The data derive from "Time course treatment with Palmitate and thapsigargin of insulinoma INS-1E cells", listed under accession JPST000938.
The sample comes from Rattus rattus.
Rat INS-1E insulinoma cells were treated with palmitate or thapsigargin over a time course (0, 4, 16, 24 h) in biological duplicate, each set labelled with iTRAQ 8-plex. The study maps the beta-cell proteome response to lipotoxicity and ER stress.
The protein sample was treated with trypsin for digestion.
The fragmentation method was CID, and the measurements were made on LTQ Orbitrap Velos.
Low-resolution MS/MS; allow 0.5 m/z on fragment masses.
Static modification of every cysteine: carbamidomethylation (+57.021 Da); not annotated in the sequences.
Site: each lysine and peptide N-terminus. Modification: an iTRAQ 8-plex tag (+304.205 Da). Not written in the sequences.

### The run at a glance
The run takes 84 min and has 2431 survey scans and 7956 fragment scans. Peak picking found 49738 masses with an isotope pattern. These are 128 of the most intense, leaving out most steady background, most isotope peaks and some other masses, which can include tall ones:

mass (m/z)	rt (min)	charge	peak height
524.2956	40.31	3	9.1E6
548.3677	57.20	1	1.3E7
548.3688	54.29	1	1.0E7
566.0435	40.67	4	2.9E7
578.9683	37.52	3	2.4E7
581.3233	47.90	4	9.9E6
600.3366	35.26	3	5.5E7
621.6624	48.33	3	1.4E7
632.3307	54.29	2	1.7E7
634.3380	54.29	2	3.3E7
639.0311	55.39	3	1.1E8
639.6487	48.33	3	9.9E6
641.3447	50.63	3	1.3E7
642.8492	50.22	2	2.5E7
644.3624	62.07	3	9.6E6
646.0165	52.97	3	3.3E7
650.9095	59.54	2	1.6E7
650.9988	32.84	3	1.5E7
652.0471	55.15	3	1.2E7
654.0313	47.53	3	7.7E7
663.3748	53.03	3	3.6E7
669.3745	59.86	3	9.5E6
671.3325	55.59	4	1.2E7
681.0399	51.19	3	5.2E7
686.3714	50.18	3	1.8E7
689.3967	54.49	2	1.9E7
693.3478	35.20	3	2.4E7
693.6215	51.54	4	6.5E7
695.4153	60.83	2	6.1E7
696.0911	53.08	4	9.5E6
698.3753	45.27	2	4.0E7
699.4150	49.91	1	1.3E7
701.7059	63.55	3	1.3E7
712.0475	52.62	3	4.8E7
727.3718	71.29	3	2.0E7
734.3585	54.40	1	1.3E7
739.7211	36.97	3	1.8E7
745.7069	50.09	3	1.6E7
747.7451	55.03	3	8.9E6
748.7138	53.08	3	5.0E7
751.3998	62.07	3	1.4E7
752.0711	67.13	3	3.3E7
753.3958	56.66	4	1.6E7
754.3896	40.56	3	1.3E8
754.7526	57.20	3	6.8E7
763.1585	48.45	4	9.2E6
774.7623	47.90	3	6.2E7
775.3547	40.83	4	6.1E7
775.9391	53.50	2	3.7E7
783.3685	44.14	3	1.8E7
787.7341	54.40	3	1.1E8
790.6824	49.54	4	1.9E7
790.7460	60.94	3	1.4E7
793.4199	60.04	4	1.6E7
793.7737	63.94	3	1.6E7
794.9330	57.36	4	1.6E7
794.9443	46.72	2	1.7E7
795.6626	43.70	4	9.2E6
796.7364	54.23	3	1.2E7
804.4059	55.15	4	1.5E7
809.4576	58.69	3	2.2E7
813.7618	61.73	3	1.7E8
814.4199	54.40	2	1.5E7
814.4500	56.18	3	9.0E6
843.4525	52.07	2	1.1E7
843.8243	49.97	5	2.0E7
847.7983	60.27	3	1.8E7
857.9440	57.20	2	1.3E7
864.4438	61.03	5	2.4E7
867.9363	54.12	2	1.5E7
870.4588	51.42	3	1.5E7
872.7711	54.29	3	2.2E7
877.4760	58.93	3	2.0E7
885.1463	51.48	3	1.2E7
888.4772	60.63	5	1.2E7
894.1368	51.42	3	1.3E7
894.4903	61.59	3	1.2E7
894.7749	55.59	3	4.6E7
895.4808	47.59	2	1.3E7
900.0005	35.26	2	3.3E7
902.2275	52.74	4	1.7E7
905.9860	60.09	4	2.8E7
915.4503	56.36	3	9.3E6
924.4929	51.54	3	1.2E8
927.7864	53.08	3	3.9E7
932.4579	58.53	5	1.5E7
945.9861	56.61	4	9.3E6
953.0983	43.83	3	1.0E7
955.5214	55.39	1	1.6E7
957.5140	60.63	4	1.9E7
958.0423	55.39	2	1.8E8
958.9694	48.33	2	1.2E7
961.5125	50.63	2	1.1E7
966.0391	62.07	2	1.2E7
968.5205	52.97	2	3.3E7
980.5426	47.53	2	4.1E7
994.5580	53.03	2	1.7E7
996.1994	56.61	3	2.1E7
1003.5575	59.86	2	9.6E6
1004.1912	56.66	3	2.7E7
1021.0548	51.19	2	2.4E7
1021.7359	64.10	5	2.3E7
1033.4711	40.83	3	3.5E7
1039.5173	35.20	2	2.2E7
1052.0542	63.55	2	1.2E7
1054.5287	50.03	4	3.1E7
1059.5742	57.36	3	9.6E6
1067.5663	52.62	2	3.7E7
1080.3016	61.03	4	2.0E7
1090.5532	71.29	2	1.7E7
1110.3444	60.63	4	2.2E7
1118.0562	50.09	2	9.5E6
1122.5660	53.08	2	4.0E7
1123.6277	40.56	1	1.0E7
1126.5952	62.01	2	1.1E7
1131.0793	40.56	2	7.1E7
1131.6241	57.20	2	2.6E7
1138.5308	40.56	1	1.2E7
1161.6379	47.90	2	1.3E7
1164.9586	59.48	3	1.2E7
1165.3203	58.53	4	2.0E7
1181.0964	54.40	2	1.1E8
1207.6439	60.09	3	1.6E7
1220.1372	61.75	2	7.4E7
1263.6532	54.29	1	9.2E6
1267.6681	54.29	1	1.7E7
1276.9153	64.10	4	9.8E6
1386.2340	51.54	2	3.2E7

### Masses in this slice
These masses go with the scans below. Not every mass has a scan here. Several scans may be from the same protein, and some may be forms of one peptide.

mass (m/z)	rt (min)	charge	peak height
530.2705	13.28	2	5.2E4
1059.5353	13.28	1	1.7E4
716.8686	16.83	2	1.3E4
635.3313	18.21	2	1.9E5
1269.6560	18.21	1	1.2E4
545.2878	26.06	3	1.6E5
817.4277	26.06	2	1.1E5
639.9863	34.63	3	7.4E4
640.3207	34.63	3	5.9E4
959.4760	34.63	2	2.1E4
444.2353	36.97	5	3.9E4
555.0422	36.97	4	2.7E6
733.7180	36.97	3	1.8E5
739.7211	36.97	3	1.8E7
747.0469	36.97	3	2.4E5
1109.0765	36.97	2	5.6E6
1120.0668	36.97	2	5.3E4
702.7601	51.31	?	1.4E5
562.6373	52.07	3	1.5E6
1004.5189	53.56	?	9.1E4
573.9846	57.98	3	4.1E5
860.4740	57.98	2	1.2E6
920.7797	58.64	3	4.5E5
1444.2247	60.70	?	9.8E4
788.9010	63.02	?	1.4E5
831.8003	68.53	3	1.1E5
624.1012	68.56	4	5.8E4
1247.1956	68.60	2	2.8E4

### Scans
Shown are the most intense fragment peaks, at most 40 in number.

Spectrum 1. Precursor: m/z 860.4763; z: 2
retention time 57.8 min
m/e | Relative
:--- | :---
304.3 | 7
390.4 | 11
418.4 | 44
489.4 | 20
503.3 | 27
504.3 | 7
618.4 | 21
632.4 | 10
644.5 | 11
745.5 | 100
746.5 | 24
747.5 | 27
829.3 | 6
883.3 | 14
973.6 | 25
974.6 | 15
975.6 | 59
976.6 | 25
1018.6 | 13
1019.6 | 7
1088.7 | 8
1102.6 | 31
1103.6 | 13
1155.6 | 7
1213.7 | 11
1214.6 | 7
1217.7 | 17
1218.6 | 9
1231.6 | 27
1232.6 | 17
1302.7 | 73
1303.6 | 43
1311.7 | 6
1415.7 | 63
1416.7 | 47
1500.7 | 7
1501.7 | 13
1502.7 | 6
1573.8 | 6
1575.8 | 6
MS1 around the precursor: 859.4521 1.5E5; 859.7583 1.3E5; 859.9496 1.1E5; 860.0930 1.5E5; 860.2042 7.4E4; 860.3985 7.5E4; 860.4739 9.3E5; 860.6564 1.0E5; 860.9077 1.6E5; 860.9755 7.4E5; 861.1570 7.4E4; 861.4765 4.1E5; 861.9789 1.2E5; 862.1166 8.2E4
Proposed peptides:
- LAEELDLELQSR (prob. 99%)
Ions assigned:
ion	m/z
a1	390.4
b1	418.4
b2	489.4
y4	503.3
y4+i	504.3
b3	618.4
y5	632.4
y6	745.5
y6+i	746.5
b4	747.5
y8	973.6
y8+i	974.6
b6	975.6
b6+i	976.6
b7	1088.7
y9	1102.6
y9+i	1103.6
y10-H2O	1213.7
b8	1217.7
b8+i	1218.6
y10	1231.6
y10+i	1232.6
y11	1302.7
y11+i	1303.6

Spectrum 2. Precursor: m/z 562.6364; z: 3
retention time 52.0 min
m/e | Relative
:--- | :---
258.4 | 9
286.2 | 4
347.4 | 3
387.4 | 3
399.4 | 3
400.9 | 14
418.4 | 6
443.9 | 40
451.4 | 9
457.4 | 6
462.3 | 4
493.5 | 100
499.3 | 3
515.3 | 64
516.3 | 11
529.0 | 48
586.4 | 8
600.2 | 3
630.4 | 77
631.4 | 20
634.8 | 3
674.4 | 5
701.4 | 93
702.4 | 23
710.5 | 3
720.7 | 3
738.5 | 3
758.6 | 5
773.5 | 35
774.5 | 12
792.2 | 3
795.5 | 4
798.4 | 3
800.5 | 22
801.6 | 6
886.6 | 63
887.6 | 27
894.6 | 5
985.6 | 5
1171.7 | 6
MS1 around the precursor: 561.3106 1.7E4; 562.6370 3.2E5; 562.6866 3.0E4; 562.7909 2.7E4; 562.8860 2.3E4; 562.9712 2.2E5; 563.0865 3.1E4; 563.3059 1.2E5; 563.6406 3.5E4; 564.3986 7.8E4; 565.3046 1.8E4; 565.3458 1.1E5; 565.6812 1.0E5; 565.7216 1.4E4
Proposed peptides: no peptide assigned

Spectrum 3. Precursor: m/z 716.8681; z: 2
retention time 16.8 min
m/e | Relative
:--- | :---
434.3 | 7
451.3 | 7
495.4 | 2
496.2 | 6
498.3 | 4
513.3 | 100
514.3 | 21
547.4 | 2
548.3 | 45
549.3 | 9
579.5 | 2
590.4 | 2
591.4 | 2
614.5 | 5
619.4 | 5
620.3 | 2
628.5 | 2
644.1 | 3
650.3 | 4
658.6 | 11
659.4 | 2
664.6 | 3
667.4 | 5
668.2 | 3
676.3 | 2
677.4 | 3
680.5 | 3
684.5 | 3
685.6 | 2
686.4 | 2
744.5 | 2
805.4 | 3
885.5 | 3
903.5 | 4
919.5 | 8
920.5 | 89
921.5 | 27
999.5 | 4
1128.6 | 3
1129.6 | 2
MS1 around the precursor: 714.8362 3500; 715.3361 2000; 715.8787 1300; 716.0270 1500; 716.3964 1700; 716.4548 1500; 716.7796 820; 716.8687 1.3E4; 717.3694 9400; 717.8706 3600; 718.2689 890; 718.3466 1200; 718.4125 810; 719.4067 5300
Proposed peptides:
- ENAGEDPGLAR (prob. 99%)
Ions assigned:
ion	m/z
b1	434.3
y5-H2O	495.4
y5-NH3	496.2
y5	513.3
y5+i	514.3
b2	548.3
b2+i	549.3
a3	591.4
b3	619.4
b3+i	620.3
y6	628.5
b4	676.3
b5	805.4
y9	885.5
b6-NH3	903.5
b6	920.5
b6+i	921.5

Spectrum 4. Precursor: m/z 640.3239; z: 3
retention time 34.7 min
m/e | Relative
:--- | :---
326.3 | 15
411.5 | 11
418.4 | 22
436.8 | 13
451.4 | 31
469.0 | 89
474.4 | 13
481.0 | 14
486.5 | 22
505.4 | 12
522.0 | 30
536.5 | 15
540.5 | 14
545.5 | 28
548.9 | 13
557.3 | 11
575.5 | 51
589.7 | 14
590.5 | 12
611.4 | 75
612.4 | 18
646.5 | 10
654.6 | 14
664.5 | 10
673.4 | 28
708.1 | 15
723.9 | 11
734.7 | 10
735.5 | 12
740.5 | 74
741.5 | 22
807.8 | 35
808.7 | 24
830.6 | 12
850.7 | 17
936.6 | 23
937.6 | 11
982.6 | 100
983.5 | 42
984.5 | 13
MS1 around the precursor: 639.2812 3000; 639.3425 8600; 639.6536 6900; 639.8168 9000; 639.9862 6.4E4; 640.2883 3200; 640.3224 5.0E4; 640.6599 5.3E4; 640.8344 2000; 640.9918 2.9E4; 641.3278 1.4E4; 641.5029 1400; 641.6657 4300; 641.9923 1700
Proposed peptides:
- LSDDSCPVECK with an M+1 precursor (prob. 99%)
Ions assigned:
ion	m/z
b1	418.4
y1	451.4
y5^2	469.0
b2	505.4
y6^2	548.9
y2	611.4
y2+i	612.4
b9^2	654.6
b10^2	734.7
b4	735.5
y3	740.5
y3+i	741.5
y5	936.6
y5+i	937.6
b6	982.6
b6+i	983.5

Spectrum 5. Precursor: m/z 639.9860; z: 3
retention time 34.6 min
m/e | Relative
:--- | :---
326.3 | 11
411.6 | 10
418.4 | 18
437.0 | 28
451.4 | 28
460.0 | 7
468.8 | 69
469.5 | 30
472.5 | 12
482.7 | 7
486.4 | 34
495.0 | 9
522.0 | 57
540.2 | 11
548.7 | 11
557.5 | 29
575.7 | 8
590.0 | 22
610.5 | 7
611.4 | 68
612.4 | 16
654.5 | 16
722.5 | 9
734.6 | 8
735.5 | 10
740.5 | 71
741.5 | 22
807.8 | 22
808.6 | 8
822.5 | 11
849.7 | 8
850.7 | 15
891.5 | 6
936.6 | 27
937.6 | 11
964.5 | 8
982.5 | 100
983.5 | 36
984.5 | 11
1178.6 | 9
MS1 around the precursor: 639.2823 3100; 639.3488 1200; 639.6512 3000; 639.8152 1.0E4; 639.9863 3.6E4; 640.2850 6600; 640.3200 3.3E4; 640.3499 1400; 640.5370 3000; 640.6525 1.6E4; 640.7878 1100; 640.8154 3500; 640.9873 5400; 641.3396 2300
Proposed peptides:
- LSDDSCPVECK (prob. 99%)
Ions assigned:
ion	m/z
b1	418.4
y1	451.4
y5-H2O^2	460.0
y5^2	468.8
b6-H2O^2	482.7
y6^2	548.7
b8^2	590.0
y2	611.4
y2+i	612.4
b9^2	654.5
y3-H2O	722.5
b10^2	734.6
b4	735.5
y3	740.5
y3+i	741.5
b5	822.5
y5	936.6
y5+i	937.6
b6-H2O	964.5
b6	982.5
b6+i	983.5
b8	1178.6

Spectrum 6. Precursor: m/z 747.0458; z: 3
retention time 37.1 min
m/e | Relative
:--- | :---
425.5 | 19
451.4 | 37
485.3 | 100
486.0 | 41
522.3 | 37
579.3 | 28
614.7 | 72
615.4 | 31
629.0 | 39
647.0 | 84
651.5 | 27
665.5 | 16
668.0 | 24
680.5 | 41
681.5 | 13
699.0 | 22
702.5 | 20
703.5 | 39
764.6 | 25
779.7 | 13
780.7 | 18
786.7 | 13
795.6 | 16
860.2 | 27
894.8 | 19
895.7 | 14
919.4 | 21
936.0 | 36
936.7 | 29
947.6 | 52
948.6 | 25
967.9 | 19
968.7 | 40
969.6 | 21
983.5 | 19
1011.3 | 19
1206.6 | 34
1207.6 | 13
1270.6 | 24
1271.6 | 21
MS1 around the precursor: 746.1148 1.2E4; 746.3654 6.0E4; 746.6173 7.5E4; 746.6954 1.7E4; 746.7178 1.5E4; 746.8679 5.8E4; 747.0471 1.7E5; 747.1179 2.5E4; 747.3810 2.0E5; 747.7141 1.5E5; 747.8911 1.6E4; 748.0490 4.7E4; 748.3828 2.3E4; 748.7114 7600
Proposed peptides: no reliable match

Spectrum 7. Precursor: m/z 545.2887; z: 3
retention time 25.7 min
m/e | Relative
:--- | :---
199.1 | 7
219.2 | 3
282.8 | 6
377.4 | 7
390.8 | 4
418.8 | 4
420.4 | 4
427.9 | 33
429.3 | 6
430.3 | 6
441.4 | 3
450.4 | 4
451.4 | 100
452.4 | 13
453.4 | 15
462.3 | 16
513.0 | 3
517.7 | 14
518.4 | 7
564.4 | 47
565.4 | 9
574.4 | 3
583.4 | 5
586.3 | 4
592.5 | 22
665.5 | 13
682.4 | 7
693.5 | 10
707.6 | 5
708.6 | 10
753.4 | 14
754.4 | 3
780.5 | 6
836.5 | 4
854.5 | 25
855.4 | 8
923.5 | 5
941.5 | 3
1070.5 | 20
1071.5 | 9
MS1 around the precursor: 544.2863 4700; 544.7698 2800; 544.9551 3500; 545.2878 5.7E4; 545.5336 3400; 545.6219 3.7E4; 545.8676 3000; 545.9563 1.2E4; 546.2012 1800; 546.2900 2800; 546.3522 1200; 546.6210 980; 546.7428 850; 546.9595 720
Proposed peptides:
- DM(+15.99)DATSELK (prob. 99%)
Ions assigned:
ion	m/z
y2^2	282.8
b4^2	377.4
y4^2	390.8
b5-H2O^2	418.8
b1	420.4
b5^2	427.9
y5^2	441.4
y1	451.4
y1+i	452.4
b6-H2O^2	462.3
y2	564.4
y2+i	565.4
b8-H2O^2	583.4
b8^2	592.5
b3	682.4
y3	693.5
b4	753.4
b4+i	754.4
y4	780.5
b5-H2O	836.5
b5	854.5
b5+i	855.4
b6-H2O	923.5
b6	941.5
b7	1070.5
b7+i	1071.5

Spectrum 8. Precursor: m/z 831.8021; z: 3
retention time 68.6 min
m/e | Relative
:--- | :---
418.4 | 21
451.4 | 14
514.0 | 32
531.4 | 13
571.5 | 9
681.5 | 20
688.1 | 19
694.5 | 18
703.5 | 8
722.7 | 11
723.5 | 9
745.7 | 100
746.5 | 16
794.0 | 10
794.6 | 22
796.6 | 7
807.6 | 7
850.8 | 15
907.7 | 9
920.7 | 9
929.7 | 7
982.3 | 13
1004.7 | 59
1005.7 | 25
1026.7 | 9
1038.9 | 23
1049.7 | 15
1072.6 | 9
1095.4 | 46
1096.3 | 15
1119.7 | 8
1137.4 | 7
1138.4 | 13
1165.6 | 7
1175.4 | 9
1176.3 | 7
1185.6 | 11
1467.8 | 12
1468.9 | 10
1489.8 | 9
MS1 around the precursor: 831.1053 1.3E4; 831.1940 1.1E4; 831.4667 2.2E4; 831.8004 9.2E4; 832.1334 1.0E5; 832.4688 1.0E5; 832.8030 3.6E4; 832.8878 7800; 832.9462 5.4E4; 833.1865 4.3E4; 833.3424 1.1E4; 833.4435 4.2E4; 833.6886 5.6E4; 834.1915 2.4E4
Proposed peptides:
- LNIFPDGGVARLRVYGTGQR (prob. 90%)
Ions assigned:
ion	m/z
b1	418.4
b7^2	531.4
y6	681.5
y14^2	745.7
y15-H2O^2	794.0
b6	1004.7
b6+i	1005.7
y19^2	1038.9
y9	1049.7
y14	1489.8

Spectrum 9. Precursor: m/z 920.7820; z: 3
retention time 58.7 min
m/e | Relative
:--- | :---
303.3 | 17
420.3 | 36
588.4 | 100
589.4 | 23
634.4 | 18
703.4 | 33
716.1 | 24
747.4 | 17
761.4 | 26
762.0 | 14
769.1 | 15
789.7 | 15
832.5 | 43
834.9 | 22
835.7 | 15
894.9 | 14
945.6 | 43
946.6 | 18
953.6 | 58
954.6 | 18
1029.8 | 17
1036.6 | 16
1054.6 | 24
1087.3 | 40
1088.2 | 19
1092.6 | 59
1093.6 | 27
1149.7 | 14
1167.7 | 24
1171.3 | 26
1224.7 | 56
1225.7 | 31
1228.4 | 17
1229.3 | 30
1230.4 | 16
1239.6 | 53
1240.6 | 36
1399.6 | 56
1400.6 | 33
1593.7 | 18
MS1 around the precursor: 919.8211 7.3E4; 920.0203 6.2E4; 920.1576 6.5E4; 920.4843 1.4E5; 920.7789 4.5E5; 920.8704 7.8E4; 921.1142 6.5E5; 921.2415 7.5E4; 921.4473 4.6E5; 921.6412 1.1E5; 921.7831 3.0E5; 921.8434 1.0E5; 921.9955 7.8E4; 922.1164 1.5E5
Proposed peptides:
- DTIGFDTLGHCFFLEDGVEQR (prob. 99%)
Ions assigned:
ion	m/z
y2	303.3
b1	420.3
y5	588.4
y5+i	589.4
b3	634.4
y6	703.4
y19^3	747.4
b11^2	761.4
y12^2	769.1
y7	832.5
b12^2	834.9
y8	945.6
y8+i	946.6
b6	953.6
b6+i	954.6
b15^2	1029.8
b7-H2O	1036.6
b7	1054.6
b16^2	1087.3
y9	1092.6
y9+i	1093.6
b8-H2O	1149.7
b8	1167.7
y20^2	1171.3
b9	1224.7
b9+i	1225.7
y10	1239.6
y10+i	1240.6
y11	1399.6
y11+i	1400.6
y13	1593.7

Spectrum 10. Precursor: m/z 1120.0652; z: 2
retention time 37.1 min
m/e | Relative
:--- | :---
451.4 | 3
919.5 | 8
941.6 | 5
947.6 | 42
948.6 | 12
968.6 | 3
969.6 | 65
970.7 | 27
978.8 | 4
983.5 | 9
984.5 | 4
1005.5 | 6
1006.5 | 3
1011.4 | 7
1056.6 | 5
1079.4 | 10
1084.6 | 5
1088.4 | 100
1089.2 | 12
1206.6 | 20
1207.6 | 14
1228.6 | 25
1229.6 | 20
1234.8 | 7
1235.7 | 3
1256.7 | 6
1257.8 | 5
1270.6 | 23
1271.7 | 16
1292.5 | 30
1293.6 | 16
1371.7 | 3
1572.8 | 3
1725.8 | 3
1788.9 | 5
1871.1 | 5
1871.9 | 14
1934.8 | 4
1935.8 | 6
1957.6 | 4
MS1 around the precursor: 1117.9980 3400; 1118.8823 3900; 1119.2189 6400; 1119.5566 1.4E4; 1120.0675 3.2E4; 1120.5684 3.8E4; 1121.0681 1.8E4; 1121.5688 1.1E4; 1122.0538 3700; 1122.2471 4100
Proposed peptides:
- M(+15.99)SESLDTADPAVTGAK with a sodium ion in place of a proton (+21.982 Da) (unlocalised) (prob. 40%)
- another sequence or form (prob. 60%)
Ions assigned:
ion	m/z
y1	451.4
y7	947.6
y7+i	948.6
b6	983.5
b6+i	984.5
a7	1056.6
y10	1256.7
y10+i	1257.8
b9	1292.5
b9+i	1293.6
b15	1788.9

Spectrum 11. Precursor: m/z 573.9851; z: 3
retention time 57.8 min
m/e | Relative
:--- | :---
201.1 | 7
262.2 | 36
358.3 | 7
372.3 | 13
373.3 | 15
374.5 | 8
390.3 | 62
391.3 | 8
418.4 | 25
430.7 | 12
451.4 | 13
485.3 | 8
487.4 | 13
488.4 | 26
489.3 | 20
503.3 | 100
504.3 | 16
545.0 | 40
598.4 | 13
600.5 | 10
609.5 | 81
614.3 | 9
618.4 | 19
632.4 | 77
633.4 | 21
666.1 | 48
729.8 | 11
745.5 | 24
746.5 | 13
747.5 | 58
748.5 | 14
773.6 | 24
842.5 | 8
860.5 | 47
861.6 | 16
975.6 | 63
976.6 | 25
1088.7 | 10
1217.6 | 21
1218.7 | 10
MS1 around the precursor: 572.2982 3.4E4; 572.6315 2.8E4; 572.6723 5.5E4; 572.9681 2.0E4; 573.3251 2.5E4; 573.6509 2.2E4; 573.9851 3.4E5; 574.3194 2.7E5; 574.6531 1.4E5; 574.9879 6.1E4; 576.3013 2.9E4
Same neutral mass as scan 1, in a different charge state and at about the same time. The peaks in common include scan 1's b3, b4, b6, b7, b8, y4, y5 and y6.
Proposed peptides:
- LAEELDLELQSR (prob. 99%)
Ions assigned:
ion	m/z
y2	262.2
y3-H2O	372.3
y6^2	373.3
y3	390.3
y3+i	391.3
b1	418.4
y7^2	430.7
y4-H2O	485.3
y8^2	487.4
b6^2	488.4
y4	503.3
y4+i	504.3
b7^2	545.0
b8-H2O^2 or b3-H2O	600.5
b8^2	609.5
y5-H2O	614.3
b3	618.4
y5	632.4
y5+i	633.4
b9^2	666.1
b10^2	729.8
y6	745.5
y6+i	746.5
b4	747.5
b4+i	748.5
b11^2	773.6
y7 or b5	860.5
b6	975.6
b6+i	976.6
b7	1088.7
b8	1217.6
b8+i	1218.7

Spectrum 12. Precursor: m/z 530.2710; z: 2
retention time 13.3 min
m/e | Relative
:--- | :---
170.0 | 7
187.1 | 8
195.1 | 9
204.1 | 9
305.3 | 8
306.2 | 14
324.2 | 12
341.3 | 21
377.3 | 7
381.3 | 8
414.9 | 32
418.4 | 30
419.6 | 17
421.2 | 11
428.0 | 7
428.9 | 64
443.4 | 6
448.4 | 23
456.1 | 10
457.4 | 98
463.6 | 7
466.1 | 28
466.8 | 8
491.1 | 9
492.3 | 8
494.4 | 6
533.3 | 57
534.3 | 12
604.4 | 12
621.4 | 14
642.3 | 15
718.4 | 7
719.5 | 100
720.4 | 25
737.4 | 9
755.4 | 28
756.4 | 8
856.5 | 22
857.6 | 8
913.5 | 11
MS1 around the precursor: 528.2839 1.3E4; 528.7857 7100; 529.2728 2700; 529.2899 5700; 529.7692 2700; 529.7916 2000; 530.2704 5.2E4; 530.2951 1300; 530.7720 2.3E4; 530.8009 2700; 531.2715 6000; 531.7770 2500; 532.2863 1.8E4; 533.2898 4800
Proposed peptides:
- LDADHGQ (prob. 99%)
Ions assigned:
ion	m/z
y2-NH3	187.1
y2	204.1
y3-NH3	324.2
y3	341.3
b1	418.4
b5^2	428.9
y4	456.1
b6^2	457.4
b2	533.3
b2+i	534.3
b3	604.4
y6	642.3
b4	719.5
b4+i	720.4
b5	856.5
b5+i	857.6
b6	913.5

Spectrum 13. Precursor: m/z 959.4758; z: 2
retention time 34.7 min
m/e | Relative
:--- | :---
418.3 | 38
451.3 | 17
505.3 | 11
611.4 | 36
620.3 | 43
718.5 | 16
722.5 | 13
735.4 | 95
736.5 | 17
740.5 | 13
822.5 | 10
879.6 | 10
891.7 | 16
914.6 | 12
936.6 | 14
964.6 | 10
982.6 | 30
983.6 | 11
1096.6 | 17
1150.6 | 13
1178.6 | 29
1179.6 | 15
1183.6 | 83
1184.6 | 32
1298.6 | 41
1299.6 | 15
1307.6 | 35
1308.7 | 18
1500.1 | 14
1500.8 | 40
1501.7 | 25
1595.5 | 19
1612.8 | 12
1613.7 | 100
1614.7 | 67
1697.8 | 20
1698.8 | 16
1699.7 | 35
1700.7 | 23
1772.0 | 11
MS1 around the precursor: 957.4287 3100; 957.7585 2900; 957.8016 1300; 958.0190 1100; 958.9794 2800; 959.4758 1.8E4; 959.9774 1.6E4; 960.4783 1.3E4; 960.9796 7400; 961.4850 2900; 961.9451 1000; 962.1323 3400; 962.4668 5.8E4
The same neutral mass as scan 5, in a different charge state and at about the same time. Recurring here: scan 5's b4, b5, b6, b8, y1, y2, y3 and y5.
Proposed peptides:
- LSDDSCPVECK (prob. 99%)
Ions assigned:
ion	m/z
b1	418.3
y1	451.3
b2	505.3
y2	611.4
b3	620.3
y3-H2O	722.5
b4	735.4
b4+i	736.5
y3	740.5
b5	822.5
y5	936.6
b6-H2O	964.6
b6	982.6
b6+i	983.6
y6	1096.6
a8	1150.6
b8	1178.6
b8+i	1179.6
y7	1183.6
y7+i	1184.6
y8	1298.6
y8+i	1299.6
b9	1307.6
b9+i	1308.7
y10	1500.8
y10+i	1501.7

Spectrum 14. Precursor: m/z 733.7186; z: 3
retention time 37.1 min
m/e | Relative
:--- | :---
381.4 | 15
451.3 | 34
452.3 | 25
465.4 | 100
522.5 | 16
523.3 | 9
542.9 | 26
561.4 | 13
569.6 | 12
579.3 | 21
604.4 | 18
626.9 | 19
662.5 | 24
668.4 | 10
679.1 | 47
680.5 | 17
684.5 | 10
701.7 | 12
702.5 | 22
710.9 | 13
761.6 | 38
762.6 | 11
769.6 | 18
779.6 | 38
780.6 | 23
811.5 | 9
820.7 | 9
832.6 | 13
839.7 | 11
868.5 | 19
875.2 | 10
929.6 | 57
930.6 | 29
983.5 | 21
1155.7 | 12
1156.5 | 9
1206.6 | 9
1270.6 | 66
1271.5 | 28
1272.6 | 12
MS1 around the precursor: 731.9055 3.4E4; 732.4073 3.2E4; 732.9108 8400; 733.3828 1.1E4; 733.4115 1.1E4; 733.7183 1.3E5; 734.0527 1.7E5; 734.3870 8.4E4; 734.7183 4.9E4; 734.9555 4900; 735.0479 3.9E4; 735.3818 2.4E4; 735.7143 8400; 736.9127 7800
Proposed peptides: unassigned

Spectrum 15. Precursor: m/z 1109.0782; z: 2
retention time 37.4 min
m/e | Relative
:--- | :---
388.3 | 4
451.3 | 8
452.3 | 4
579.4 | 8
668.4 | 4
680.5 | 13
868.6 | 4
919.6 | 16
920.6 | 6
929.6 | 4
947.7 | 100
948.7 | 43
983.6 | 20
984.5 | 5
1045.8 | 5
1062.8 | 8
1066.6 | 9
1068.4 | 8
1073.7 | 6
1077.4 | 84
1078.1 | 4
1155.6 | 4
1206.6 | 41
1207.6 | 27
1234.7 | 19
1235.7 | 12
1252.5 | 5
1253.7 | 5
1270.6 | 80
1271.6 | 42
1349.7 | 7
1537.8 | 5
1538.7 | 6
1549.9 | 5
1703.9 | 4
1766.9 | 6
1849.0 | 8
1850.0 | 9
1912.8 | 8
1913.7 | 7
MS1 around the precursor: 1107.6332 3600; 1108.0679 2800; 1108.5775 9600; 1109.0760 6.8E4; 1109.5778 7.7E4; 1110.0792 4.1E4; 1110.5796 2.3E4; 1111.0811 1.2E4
Proposed peptides:
- M(+15.99)SESLDTADPAVTGAK (prob. 99%)
Ions assigned:
ion	m/z
y1	451.3
b1	452.3
y3	579.4
b3	668.4
y4	680.5
b5	868.6
y7-H2O	929.6
y7	947.7
y7+i	948.7
b6	983.6
b6+i	984.5
y8-NH3	1045.8
y8	1062.8
b7-H2O	1066.6
b8	1155.6
y10	1234.7
y10+i	1235.7
b9-H2O	1252.5
b9-H2O+i	1253.7
b9	1270.6
b9+i	1271.6
b12	1537.8
b12+i	1538.7
y13	1549.9
b15	1766.9

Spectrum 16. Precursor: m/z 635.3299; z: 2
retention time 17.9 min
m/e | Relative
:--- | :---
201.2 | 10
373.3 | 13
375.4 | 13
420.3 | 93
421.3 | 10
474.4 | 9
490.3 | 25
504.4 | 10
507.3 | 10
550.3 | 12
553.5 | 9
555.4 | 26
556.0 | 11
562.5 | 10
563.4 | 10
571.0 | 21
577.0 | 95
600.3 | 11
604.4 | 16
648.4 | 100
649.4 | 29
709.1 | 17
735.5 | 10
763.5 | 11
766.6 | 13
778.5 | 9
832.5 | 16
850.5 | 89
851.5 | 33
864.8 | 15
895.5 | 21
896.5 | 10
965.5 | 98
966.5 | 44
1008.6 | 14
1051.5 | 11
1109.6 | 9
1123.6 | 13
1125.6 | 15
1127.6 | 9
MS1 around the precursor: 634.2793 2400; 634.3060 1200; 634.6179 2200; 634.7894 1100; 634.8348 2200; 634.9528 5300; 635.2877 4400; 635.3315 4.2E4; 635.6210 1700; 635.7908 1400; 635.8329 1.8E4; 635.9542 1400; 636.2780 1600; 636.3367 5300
Proposed peptides:
- DSDSSVLSR (prob. 99%)
Ions assigned:
ion	m/z
y7-H2O^2	373.3
y3	375.4
b1	420.3
b1+i	421.3
y4	474.4
b2	507.3
b3-H2O	604.4
y6	648.4
y6+i	649.4
y7	763.5
y8	850.5
y8+i	851.5
b6	895.5
b6+i	896.5
b7	1008.6

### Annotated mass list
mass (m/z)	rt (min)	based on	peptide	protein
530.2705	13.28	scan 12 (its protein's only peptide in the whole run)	LDADHGQ	Aatf (rests on one peptide)
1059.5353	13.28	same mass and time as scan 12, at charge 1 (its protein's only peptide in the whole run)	LDADHGQ	Aatf (rests on one peptide)
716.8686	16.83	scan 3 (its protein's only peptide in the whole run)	ENAGEDPGLAR	DCD of Homo sapiens, a contaminant (rests on one peptide)
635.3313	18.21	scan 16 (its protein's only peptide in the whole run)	DSDSSVLSR	Tsc22d2 (rests on one peptide)
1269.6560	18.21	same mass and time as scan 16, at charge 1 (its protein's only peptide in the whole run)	DSDSSVLSR	Tsc22d2 (rests on one peptide)
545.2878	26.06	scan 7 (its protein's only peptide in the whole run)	DM(+15.99)DATSELK	Mmgt1 (rests on one peptide)
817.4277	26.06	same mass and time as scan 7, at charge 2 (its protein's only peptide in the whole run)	DM(+15.99)DATSELK	Mmgt1 (rests on one peptide)
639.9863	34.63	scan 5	LSDDSCPVECK	Med14
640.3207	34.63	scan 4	LSDDSCPVECK with an M+1 precursor	Med14
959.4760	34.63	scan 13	LSDDSCPVECK	Med14
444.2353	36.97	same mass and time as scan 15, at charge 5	M(+15.99)SESLDTADPAVTGAK	Rab3a
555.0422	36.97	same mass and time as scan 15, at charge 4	M(+15.99)SESLDTADPAVTGAK	Rab3a
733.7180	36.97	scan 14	not assigned	-
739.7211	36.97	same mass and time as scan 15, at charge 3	M(+15.99)SESLDTADPAVTGAK	Rab3a
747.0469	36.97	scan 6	not assigned	-
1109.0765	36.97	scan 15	M(+15.99)SESLDTADPAVTGAK	Rab3a
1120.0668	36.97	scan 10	M(+15.99)SESLDTADPAVTGAK, carrying a sodium ion in place of a proton (+21.982 Da) at an undetermined site (only a guess)	Rab3a, if the peptide is right
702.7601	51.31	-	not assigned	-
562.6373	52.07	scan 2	not assigned	-
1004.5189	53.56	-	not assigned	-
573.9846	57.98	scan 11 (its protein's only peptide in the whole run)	LAEELDLELQSR	Cdc42bpg (rests on one peptide)
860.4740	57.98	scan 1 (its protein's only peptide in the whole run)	LAEELDLELQSR	Cdc42bpg (rests on one peptide)
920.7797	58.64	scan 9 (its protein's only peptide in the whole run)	DTIGFDTLGHCFFLEDGVEQR	Cemip2 (rests on one peptide)
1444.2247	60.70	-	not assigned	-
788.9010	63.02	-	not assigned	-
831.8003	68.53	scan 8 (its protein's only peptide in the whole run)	LNIFPDGGVARLRVYGTGQR	Allc (rests on one peptide)
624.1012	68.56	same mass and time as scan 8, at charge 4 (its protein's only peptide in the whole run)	LNIFPDGGVARLRVYGTGQR	Allc (rests on one peptide)
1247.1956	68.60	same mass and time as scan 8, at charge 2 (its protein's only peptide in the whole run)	LNIFPDGGVARLRVYGTGQR	Allc (rests on one peptide)